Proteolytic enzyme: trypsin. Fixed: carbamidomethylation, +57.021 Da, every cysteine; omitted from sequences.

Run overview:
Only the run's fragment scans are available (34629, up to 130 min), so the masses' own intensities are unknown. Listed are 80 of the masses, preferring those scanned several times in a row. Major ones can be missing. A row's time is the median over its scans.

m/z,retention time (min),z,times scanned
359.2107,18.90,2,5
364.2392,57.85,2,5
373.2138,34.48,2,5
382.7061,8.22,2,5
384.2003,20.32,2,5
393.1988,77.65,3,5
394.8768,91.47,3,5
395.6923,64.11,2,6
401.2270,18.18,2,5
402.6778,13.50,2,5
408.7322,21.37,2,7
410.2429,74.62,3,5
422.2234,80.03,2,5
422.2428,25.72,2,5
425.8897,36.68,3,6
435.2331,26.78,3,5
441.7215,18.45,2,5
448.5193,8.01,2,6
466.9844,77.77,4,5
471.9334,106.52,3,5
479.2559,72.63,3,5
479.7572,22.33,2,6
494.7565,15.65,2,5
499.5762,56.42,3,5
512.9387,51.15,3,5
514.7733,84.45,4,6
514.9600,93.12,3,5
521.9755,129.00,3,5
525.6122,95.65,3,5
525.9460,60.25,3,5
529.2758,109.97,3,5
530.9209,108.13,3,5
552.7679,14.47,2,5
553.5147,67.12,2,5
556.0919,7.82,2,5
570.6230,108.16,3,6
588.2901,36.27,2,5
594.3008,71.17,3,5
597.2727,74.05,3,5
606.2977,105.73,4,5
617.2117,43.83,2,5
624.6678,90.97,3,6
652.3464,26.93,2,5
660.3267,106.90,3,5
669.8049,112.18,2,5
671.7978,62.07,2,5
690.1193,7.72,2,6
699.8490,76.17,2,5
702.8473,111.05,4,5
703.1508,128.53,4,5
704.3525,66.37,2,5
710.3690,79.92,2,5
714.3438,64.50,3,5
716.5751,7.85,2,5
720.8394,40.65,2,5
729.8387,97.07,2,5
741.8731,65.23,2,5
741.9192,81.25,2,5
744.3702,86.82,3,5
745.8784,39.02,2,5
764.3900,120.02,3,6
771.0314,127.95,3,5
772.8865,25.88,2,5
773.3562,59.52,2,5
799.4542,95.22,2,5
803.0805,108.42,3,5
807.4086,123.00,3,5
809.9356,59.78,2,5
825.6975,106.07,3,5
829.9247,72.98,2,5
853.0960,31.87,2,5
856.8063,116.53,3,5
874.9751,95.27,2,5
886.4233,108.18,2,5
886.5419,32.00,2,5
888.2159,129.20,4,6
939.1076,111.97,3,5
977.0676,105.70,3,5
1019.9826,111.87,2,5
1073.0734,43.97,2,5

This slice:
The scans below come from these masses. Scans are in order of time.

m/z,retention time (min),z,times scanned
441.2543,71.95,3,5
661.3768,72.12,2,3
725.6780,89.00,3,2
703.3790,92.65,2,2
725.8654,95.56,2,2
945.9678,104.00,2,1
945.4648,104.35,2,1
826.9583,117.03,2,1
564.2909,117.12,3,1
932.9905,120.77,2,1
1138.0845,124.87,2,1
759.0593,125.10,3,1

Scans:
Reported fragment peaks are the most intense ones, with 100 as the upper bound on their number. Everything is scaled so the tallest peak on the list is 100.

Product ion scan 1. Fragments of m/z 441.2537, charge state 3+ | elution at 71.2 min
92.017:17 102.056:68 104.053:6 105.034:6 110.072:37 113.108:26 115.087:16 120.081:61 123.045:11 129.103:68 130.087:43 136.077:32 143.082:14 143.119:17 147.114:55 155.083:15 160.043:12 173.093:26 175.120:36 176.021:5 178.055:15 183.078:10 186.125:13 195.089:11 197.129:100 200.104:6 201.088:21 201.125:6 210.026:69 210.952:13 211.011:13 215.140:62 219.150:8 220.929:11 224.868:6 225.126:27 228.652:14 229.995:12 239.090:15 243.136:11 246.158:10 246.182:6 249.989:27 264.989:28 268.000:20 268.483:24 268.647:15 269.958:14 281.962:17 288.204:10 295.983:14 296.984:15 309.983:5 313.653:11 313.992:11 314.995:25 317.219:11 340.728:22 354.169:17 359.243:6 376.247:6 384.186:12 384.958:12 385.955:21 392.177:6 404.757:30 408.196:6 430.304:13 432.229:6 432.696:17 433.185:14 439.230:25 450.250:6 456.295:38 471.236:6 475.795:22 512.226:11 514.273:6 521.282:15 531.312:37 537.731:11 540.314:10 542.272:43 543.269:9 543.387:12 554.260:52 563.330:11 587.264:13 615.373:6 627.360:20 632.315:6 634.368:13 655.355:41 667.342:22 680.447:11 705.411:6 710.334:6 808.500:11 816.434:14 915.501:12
Peptide matches:
* ELEAAGAHIIAVK - 0.99
Annotated peaks: 102.06 a1, 110.07 imm(H), 129.10 y1-18, 130.09 y1-17, 147.11 y1, 200.10 int(AAG), 215.14 a2, 225.13 b2-18, 243.14 b2, 246.18 y2, 317.22 y3, 340.73 y6^2, 354.17 b3-18, 376.25 y7^2, 404.76 y8^2, 430.30 y4, 475.80 y10^2, 531.31 y11-18^2, 540.31 y11^2, 543.39 y5, 680.45 y6, 808.50 y8

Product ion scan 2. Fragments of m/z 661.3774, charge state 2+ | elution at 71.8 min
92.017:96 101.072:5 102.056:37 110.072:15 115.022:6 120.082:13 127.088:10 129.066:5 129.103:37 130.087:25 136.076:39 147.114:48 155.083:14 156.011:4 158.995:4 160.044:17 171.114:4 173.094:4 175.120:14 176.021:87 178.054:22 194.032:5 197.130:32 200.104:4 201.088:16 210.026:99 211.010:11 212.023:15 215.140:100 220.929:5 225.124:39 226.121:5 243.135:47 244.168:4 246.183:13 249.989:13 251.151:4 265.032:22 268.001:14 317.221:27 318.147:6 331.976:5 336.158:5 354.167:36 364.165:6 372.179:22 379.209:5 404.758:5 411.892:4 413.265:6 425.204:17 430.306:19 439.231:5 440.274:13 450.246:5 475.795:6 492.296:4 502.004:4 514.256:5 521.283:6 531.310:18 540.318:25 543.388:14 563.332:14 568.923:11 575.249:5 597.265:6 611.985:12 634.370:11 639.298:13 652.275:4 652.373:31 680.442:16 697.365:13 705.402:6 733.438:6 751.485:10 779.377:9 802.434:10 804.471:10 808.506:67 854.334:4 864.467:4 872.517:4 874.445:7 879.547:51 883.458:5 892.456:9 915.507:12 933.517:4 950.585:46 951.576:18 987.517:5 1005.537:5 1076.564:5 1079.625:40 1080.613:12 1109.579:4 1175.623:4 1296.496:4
Same neutral mass as scan 1, in a different charge state. Recurring here: that scan's y3, y4, y5, y6, y8, y8^2, y10^2 and y11^2.
Peptide matches:
* ELEAAGAHIIAVK - 0.99
Annotated peaks: 101.07 int(AG-28), 102.06 a1, 110.07 imm(H), 129.07 int(AG), 129.10 y1-18, 130.09 y1-17, 147.11 y1, 171.11 int(AV), 173.09 int(EA-28), 200.10 int(AAG), 201.09 int(EA), 215.14 a2, 225.12 b2-18, 243.14 b2, 246.18 y2, 251.15 int(HI), 317.22 y3, 354.17 b3-18, 372.18 b3, 379.21 int(GAHI), 404.76 y8^2, 425.20 b4-18, 430.31 y4, 440.27 y9^2, 475.80 y10^2, 514.26 b5, 531.31 y11-18^2, 540.32 y11^2, 543.39 y5, 652.37 prec-18^2, 680.44 y6, 751.49 y7, 779.38 b8, 808.51 y8, 864.47 a9, 874.45 b9-18, 879.55 y9, 892.46 b9, 950.59 y10, 987.52 b10-18, 1005.54 b10, 1076.56 b11, 1079.63 y11

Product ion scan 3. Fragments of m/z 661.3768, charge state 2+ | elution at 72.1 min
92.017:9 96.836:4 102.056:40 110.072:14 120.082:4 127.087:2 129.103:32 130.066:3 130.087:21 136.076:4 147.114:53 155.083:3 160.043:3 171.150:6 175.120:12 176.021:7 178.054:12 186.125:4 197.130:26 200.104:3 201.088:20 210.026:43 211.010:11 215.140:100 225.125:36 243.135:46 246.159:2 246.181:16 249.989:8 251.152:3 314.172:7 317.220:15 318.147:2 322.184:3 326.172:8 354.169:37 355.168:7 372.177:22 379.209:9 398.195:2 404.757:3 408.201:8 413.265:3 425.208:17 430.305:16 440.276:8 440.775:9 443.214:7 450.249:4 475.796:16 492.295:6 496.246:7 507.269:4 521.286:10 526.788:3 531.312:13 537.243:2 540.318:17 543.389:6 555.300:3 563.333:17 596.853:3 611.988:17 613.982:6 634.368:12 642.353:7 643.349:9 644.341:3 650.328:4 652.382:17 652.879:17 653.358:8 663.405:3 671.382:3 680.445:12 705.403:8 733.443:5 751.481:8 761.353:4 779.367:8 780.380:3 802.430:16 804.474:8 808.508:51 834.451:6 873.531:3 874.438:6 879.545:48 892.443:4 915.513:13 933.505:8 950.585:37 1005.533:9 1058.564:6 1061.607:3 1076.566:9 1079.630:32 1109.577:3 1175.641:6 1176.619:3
The same neutral mass as scan 1, in a different charge state. The peaks in common include that scan's y3, y4, y5, y6, y8, y8^2, y10^2 and y11^2.
Peptide matches:
* ELEAAGAHIIAVK - 0.99
Annotated peaks: 102.06 a1, 110.07 imm(H), 129.10 y1-18, 130.09 y1-17, 147.11 y1, 200.10 int(AAG), 201.09 int(EA), 215.14 a2, 225.13 b2-18, 243.14 b2, 246.18 y2, 251.15 int(HI), 314.17 int(LEA), 317.22 y3, 354.17 b3-18, 372.18 b3, 379.21 int(GAHI), 404.76 y8^2, 425.21 b4-18, 430.31 y4, 440.28 y9^2, 440.78 y9^2+i, 443.21 b4, 475.80 y10^2, 496.25 b5-18, 531.31 y11-18^2, 540.32 y11^2, 543.39 y5, 596.85 y12^2, 652.38 prec-18^2, 652.88 prec-18^2+i, 680.45 y6, 751.48 y7, 761.35 b8-18, 779.37 b8, 808.51 y8, 874.44 b9-18, 879.55 y9, 892.44 b9, 950.59 y10, 1005.53 b10, 1058.56 b11-18, 1061.61 y11-18, 1076.57 b11, 1079.63 y11, 1175.64 b12

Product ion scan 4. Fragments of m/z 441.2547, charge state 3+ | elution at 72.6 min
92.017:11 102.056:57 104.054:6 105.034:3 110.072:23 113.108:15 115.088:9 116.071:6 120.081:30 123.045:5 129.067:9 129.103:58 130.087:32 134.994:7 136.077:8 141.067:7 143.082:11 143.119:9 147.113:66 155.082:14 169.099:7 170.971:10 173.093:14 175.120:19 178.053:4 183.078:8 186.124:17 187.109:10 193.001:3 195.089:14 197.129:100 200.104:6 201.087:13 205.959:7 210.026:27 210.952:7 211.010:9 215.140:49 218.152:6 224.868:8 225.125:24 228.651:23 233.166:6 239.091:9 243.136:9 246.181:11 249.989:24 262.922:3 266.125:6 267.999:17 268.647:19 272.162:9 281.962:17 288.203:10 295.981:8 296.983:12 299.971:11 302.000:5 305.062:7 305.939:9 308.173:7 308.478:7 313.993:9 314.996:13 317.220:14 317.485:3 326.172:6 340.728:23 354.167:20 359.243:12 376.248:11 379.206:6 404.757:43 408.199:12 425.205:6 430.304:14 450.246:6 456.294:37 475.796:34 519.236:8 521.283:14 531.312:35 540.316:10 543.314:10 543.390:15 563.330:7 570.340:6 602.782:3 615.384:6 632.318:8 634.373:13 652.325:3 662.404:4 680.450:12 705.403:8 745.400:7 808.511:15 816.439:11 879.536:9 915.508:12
The same neutral mass as scan 2, in a different charge state. Shared peaks include that scan's y3, y4, y5, y6, y8, y8^2, y10^2 and y11^2.
Peptide matches:
* ELEAAGAHIIAVK - 0.99
Annotated peaks: 102.06 a1, 110.07 imm(H), 129.10 y1-18, 130.09 y1-17, 147.11 y1, 200.10 int(AAG), 215.14 a2, 225.13 b2-18, 243.14 b2, 246.18 y2, 266.13 int(GAH), 317.22 y3, 340.73 y6^2, 354.17 b3-18, 376.25 y7^2, 404.76 y8^2, 425.21 b4-18, 430.30 y4, 475.80 y10^2, 531.31 y11-18^2, 540.32 y11^2, 543.39 y5, 680.45 y6, 808.51 y8

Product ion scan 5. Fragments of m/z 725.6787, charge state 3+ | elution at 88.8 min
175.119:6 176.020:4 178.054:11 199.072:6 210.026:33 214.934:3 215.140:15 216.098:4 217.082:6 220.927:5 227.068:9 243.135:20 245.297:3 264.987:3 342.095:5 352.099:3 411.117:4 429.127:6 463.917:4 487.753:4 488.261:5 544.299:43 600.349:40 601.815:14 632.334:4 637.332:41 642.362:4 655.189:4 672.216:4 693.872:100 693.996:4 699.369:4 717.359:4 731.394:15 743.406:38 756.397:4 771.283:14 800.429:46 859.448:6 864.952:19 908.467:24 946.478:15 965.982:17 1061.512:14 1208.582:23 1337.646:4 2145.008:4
Peptide matches:
* EDDSENVIADIGERPVSSSR - 0.99
Annotated peaks: 175.12 y1, 217.08 a2, 227.07 b2-18, 342.10 b3-18, 429.13 b4-18, 487.75 y9^2, 544.30 y10^2, 601.82 y11^2, 632.33 y6, 637.33 y12^2, 672.22 b6-18, 693.87 y13^2, 743.41 y14^2, 771.28 b7-18, 800.43 y15^2, 864.95 y16^2, 908.47 y17^2, 965.98 y18^2

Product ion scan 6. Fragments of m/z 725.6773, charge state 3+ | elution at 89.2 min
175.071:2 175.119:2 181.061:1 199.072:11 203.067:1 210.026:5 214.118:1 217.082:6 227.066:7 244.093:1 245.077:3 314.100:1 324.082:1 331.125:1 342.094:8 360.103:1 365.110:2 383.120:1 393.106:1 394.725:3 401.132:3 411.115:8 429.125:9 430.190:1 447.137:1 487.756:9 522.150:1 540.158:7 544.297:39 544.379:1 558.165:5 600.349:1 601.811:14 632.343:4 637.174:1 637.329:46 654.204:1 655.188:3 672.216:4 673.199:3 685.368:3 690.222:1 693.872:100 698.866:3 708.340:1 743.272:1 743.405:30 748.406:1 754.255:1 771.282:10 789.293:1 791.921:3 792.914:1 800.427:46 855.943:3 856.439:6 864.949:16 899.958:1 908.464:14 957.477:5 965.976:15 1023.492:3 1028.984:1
The same precursor as scan 5 and at about the same time. Recurring here: scan 5's y11^2, y12^2, y13^2, y14^2, y15^2, y16^2, y17^2 and y18^2.
Peptide matches:
* EDDSENVIADIGERPVSSSR - 0.99
Annotated peaks: 175.07 int(SS), 175.12 y1, 203.07 int(DS), 214.12 int(NV), 217.08 a2, 227.07 b2-18, 244.09 int(EN), 245.08 b2, 331.13 int(SEN), 342.09 b3-18, 360.10 b3, 394.73 y7^2, 429.13 b4-18, 447.14 b4, 487.76 y9^2, 544.30 y10^2, 558.17 b5-18, 601.81 y11^2, 632.34 y6, 637.33 y12^2, 672.22 b6-18, 673.20 b6-17, 690.22 b6, 693.87 y13^2, 743.41 y14^2, 771.28 b7-18, 789.29 b7, 791.92 y15-17^2, 800.43 y15^2, 855.94 y16-18^2, 856.44 y16-17^2, 864.95 y16^2, 899.96 y17-17^2, 908.46 y17^2, 957.48 y9-17, 965.98 y18^2, 1023.49 y19^2

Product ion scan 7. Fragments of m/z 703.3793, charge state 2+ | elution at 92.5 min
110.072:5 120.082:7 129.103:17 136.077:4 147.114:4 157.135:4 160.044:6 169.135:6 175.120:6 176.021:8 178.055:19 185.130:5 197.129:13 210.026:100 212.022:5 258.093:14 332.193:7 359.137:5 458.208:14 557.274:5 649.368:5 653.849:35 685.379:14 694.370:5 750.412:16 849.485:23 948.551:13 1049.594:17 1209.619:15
Peptide matches:
* VPCTVVTGFLGAGK - 0.99
Annotated peaks: 120.08 imm(F), 129.10 y1-18, 147.11 y1, 169.14 a2, 197.13 b2, 258.09 int(PC), 332.19 y4, 359.14 int(PCT), 458.21 b4, 557.27 b5, 649.37 y7, 653.85 y13^2, 694.37 prec-18^2, 750.41 y8, 849.49 y9, 948.55 y10, 1049.59 y11, 1209.62 y12

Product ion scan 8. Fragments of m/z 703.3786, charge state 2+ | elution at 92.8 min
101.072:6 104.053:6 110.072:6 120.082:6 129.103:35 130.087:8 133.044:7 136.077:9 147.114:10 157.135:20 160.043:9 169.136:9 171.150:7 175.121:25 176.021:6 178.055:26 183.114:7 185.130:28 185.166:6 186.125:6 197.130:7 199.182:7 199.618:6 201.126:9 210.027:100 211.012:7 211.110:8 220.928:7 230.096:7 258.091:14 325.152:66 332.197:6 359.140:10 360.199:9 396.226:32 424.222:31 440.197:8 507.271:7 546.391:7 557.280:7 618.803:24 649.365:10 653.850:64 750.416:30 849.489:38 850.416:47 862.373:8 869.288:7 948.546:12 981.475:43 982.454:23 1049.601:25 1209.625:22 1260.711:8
Same precursor as scan 7 and at about the same time. Recurring here: that scan's y4, y7, y8, y9, y10, y11, y12 and y13^2.
Peptide matches:
* VPCTVVTGFLGAGK - 0.99
Annotated peaks: 120.08 imm(F), 129.10 y1-18, 130.09 y1-17, 133.04 imm(C(cam)), 147.11 y1, 169.14 a2, 186.13 y2-18, 197.13 b2, 332.20 y4, 359.14 int(PCT), 440.20 b4-18, 557.28 b5, 649.37 y7, 653.85 y13^2, 750.42 y8, 849.49 y9, 948.55 y10, 1049.60 y11, 1209.63 y12

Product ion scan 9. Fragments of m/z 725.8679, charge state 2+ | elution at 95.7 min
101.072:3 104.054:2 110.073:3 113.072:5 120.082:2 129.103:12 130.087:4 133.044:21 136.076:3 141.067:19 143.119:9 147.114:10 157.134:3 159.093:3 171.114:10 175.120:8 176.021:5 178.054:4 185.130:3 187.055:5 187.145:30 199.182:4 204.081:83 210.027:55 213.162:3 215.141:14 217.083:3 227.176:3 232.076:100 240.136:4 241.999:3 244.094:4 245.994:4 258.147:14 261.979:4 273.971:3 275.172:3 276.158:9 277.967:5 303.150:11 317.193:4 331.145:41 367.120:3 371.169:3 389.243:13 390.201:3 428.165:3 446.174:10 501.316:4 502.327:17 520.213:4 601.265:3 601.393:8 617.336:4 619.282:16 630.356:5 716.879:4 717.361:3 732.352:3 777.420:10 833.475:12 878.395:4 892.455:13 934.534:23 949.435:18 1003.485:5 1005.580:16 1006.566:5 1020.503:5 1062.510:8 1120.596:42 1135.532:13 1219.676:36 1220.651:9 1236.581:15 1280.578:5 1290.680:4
Peptide matches:
* CAVDATTMVLLEK - 0.99
Annotated peaks: 104.05 imm(M), 129.10 y1-18, 130.09 y1-17, 133.04 a1, 143.12 int(AV-28), 147.11 y1, 171.11 int(AV), 199.18 int(LL-28), 204.08 a2, 213.16 int(VL), 227.18 int(LL), 232.08 b2, 258.15 y2-18, 276.16 y2, 303.15 a3, 331.15 b3, 389.24 y3, 428.17 b4-18, 446.17 b4, 502.33 y4, 601.39 y5, 716.88 prec-18^2, 717.36 prec-17^2, 833.48 y7, 934.53 y8, 1005.58 y9, 1062.51 b10, 1120.60 y10, 1219.68 y11
Apparently also in the isolation window: TLTDQDFEALAAR/2 at m/z 725.86, with 175.12 y1, 215.14 b2, 317.19 y3, 501.32 y5, 630.36 y6, 892.46 y8

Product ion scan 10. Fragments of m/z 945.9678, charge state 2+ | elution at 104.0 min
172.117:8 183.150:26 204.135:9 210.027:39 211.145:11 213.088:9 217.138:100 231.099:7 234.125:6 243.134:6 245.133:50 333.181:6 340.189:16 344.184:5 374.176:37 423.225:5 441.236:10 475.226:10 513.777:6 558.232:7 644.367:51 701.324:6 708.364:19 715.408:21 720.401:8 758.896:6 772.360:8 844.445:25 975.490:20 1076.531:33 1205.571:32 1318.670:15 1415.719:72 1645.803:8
Peptide matches:
* MIETPIETMEAPTLEGK isolated at M+1 - 0.99
Annotated peaks: 183.15 int(PI-28), 204.14 y2, 211.15 int(PI), 213.09 int(ET-18), 217.14 a2, 231.10 int(ET), 243.13 int(IE), 245.13 b2, 333.18 y3, 340.19 int(PIE), 344.18 int(IET), 374.18 b3, 441.24 int(IETP), 475.23 b4, 644.37 y6, 701.32 int(PIETME), 708.36 y13^2, 715.41 y7, 758.90 y14^2, 844.45 y8, 975.49 y9, 1076.53 y10, 1205.57 y11, 1318.67 y12, 1415.72 y13, 1645.80 y15

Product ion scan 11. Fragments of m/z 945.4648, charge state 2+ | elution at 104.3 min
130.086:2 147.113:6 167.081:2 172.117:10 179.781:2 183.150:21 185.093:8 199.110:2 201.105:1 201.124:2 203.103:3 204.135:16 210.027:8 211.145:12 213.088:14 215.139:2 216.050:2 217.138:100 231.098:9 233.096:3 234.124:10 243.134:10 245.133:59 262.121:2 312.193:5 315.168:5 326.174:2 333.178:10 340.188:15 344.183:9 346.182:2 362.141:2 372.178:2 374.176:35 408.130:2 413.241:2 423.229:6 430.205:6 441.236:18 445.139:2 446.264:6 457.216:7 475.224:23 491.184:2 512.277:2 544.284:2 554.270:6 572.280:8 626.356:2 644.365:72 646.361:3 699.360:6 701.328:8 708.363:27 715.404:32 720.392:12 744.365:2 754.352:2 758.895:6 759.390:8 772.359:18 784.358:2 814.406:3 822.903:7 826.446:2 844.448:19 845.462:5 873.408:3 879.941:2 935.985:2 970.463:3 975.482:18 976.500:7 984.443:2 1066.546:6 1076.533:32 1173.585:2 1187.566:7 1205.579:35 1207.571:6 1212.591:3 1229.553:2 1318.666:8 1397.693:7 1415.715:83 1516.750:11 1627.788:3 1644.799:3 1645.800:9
Peptide matches:
* MIETPIETMEAPTLEGK - 0.99
Annotated peaks: 130.09 y1-17, 147.11 y1, 183.15 int(PI-28), 199.11 int(TP), 203.10 int(ET-28), 204.14 y2, 211.15 int(PI), 213.09 int(ET-18), 215.14 int(TL), 217.14 a2, 231.10 int(ET), 233.10 int(TM), 243.13 int(IE), 245.13 b2, 312.19 int(TPI), 315.17 y3-18, 326.17 int(IET-18), 333.18 y3, 340.19 int(PIE), 344.18 int(IET), 346.18 a3, 362.14 int(ETM), 374.18 b3, 441.24 int(IETP), 446.26 y4, 457.22 b4-18, 475.22 b4, 491.18 int(ETME), 544.28 a5, 554.27 b5-18, 572.28 b5, 626.36 y6-18, 644.37 y6, 699.36 y13-18^2, 708.36 y13^2, 715.40 y7, 758.90 y14^2, 759.39 y14^2+i, 814.41 b7, 844.45 y8, 879.94 y16^2, 975.48 y9, 1076.53 y10, 1187.57 y11-18, 1205.58 y11, 1318.67 y12, 1397.69 y13-18, 1415.72 y13, 1516.75 y14, 1627.79 y15-18, 1645.80 y15

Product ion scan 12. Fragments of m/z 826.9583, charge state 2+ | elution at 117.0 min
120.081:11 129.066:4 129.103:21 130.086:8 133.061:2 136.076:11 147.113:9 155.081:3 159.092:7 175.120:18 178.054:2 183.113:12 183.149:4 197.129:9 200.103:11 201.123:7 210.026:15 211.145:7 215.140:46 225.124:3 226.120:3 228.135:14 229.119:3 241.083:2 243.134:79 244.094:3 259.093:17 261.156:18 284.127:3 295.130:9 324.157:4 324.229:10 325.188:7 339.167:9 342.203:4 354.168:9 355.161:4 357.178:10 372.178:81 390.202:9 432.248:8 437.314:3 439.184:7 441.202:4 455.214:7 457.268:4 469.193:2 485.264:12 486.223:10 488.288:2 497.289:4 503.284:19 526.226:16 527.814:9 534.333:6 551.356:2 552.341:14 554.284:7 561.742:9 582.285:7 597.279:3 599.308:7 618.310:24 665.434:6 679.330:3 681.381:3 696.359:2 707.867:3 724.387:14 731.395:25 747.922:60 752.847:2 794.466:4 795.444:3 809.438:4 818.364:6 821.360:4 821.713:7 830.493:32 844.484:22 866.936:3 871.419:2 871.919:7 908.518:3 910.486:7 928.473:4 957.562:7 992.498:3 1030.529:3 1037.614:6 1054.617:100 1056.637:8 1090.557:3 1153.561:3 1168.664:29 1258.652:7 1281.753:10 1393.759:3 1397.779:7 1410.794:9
Peptide matches:
* IEELNPLLLDIENK - 0.99
Annotated peaks: 129.10 y1-18, 130.09 y1-17, 147.11 y1, 183.15 int(PL-28), 201.12 int(LD-28), 211.15 int(PL), 215.14 a2, 225.12 b2-18, 228.14 int(LN), 229.12 int(LD), 241.08 int(EE-18), 243.13 b2, 244.09 int(EN), 259.09 int(EE), 261.16 y2, 324.23 int(PLL), 325.19 int(LNP), 339.17 int(ELN-18), 342.20 int(LLD), 354.17 b3-18, 357.18 int(ELN), 372.18 b3, 390.20 y3, 437.31 int(PLLL), 457.27 a4, 485.26 b4, 486.22 int(EELN), 503.28 y4, 527.81 y9^2, 552.34 int(PLLLD), 582.29 b5-17, 599.31 b5, 618.31 y5, 679.33 b6-17, 696.36 b6, 731.40 y6, 809.44 b7, 844.48 y7, 957.56 y8, 1054.62 y9, 1168.66 y10, 1281.75 y11, 1393.76 y12-17, 1410.79 y12

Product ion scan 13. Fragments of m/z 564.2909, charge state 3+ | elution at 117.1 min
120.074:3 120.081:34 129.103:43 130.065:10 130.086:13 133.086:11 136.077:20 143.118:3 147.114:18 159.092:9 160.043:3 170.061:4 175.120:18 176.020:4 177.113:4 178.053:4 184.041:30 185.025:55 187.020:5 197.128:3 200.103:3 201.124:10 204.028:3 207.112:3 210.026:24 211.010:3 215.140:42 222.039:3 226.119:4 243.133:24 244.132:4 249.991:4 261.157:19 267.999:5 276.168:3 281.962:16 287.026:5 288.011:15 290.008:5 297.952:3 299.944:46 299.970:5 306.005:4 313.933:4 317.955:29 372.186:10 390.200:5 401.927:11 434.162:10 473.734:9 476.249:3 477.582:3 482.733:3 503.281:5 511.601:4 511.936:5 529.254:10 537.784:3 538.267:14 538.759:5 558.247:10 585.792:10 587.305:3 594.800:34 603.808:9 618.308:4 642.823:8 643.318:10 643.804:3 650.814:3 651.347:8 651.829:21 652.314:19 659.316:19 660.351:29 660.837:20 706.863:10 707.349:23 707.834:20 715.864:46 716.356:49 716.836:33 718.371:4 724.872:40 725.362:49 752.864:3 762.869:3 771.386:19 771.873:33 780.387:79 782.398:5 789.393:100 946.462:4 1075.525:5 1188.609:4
Relative to scan 12, this peptide measures about 37.95 Da heavier. Shared peaks include that scan's b2, y1, y2, y3 and y4.
Peptide matches:
* IEELNPLLLDIENK and a calcium ion in place of two protons (+37.947 Da), position not fixed by the fragments - 0.90
Annotated peaks: 129.10 y1-18, 130.09 y1-17, 147.11 y1, 215.14 a2, 243.13 b2, 244.13 y2-17, 261.16 y2, 372.19 y3-18, 390.20 y3, 503.28 y4, 537.78 y9-18^2, 594.80 y10-18^2, 603.81 y10^2, 651.35 y11-18^2, 660.35 y11^2, 715.86 y12-18^2, 716.36 y12-17^2, 724.87 y12^2, 780.39 y13-18^2, 789.39 y13^2, 1188.61 y10-18

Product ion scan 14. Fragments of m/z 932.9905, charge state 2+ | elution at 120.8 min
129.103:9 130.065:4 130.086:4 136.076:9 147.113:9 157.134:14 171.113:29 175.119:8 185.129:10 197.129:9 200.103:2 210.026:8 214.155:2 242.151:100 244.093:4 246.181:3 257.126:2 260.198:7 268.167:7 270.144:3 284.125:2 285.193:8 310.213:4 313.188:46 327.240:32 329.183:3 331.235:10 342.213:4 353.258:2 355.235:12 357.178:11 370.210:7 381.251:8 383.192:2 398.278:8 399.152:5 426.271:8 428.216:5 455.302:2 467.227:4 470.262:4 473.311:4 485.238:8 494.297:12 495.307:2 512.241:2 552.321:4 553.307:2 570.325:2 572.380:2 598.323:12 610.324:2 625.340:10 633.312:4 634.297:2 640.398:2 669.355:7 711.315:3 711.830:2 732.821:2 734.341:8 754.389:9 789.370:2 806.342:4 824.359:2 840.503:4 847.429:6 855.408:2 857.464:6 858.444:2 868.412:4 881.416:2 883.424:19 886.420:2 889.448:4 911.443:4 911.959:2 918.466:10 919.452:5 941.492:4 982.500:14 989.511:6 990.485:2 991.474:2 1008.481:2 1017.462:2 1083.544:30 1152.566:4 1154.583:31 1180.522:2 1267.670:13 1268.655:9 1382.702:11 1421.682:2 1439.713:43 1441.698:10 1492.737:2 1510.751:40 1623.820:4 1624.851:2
Peptide matches:
* IGAIAGDLATVEEMYALK - 0.99
Annotated peaks: 129.10 y1-18, 130.09 y1-17, 136.08 imm(Y), 147.11 y1, 157.13 int(AI-28), 171.11 b2, 185.13 int(AI), 214.16 a3, 242.15 b3, 244.09 int(AGD), 260.20 y2, 313.19 int(GAIA), 327.24 a4, 331.24 y3, 355.24 b4, 357.18 int(IAGD), 398.28 a5, 426.27 b5, 494.30 y4, 570.33 a7, 598.32 b7, 625.34 y5, 754.39 y6, 883.42 y7, 982.50 y8, 1083.54 y9, 1154.58 y10, 1267.67 y11, 1382.70 y12, 1439.71 y13, 1492.74 y14-18, 1510.75 y14, 1623.82 y15

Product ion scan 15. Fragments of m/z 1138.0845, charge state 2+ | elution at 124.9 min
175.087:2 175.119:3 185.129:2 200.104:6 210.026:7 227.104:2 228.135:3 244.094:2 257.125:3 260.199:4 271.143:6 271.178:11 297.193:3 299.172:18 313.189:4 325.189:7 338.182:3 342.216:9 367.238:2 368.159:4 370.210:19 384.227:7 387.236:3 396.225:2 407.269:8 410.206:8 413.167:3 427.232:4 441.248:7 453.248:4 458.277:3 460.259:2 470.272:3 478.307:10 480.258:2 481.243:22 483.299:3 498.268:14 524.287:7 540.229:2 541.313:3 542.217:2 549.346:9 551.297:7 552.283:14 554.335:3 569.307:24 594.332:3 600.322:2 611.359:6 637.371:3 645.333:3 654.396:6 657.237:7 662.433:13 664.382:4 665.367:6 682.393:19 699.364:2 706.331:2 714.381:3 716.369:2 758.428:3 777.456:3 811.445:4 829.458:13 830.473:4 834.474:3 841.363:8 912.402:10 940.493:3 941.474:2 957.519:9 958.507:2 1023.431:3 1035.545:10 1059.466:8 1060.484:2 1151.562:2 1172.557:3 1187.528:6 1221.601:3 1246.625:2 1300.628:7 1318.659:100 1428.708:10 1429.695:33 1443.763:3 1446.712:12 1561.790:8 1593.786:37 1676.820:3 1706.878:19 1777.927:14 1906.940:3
Peptide matches:
* AGGLAQALFQPADEEDLAAFLK - 0.99
Annotated peaks: 185.13 int(LA), 200.10 int(AQ), 228.14 int(GGL), 260.20 y2, 271.14 int(AQA), 271.18 a4, 299.17 b4, 313.19 int(LAQ), 342.22 a5, 370.21 b5, 384.23 int(LAQA), 407.27 y3, 413.17 int(PADE), 460.26 int(QALF), 470.27 a6, 478.31 y4, 480.26 b6-18, 481.24 b6-17, 498.27 b6, 541.31 a7, 549.35 y5, 551.30 b7-18, 552.28 b7-17, 569.31 b7, 654.40 a8, 657.24 int(PADEED), 662.43 y6, 664.38 b8-18, 665.37 b8-17, 682.39 b8, 777.46 y7, 811.45 b9-18, 829.46 b9, 940.49 b10-17, 957.52 b10, 1035.55 y9, 1221.60 y11, 1318.66 y12, 1428.71 y13-18, 1429.70 y13-17, 1446.71 y13, 1593.79 y14, 1706.88 y15, 1777.93 y16

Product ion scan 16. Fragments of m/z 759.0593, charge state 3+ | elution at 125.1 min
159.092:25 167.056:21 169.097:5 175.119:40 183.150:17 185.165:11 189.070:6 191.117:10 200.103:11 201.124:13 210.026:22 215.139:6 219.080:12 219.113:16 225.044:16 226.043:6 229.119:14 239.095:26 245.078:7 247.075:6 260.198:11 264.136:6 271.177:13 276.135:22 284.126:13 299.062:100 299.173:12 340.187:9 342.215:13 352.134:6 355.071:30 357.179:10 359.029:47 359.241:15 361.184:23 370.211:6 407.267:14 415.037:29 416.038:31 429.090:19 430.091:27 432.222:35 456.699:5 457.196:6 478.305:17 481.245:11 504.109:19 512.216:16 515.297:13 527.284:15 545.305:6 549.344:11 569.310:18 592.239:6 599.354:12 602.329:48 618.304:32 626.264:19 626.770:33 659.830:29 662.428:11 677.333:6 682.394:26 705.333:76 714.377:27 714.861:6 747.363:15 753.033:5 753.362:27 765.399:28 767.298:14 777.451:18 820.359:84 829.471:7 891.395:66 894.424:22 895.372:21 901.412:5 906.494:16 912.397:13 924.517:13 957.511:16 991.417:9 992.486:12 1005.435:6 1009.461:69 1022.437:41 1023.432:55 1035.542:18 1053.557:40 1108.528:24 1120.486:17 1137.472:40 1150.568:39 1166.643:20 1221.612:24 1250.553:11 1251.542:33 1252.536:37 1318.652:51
The same neutral mass as scan 15, at another charge and at about the same time. Recurring here: scan 15's y3, y4, y5, y6, y7, y9, y11 and y12.
Peptide matches:
* AGGLAQALFQPADEEDLAAFLK - 0.99
Annotated peaks: 260.20 y2, 271.18 a4, 299.17 b4, 342.22 a5, 370.21 b5, 407.27 y3, 478.31 y4, 481.25 b6-17, 549.34 y5, 569.31 b7, 659.83 y12^2, 662.43 y6, 682.39 b8, 714.86 y13-18^2, 777.45 y7, 829.47 b9, 906.49 y8, 957.51 b10, 1035.54 y9, 1150.57 y10, 1221.61 y11, 1318.65 y12
Apparently also in the isolation window: MGYMHFGAQLDMADSWAGER/3 at m/z 758.32, with 175.12 y1, 189.07 b2, 352.13 b3, 361.18 y3, 432.22 y4, 618.30 y5, 705.33 y6, 820.36 y7, 891.40 y8, 1022.44 y9, 1137.47 y10, 1250.55 y11, 1251.54 b11

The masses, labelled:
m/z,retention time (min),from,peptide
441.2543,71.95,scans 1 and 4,ELEAAGAHIIAVK
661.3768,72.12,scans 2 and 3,ELEAAGAHIIAVK
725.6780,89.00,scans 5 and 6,EDDSENVIADIGERPVSSSR
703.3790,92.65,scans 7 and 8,VPCTVVTGFLGAGK
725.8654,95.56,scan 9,CAVDATTMVLLEK
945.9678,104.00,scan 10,MIETPIETMEAPTLEGK isolated at M+1
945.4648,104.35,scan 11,MIETPIETMEAPTLEGK
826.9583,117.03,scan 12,IEELNPLLLDIENK
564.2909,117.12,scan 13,IEELNPLLLDIENK with a calcium ion in place of two protons (+37.947 Da) (unlocalised)
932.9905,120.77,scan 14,IGAIAGDLATVEEMYALK
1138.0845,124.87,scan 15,AGGLAQALFQPADEEDLAAFLK
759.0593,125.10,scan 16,AGGLAQALFQPADEEDLAAFLK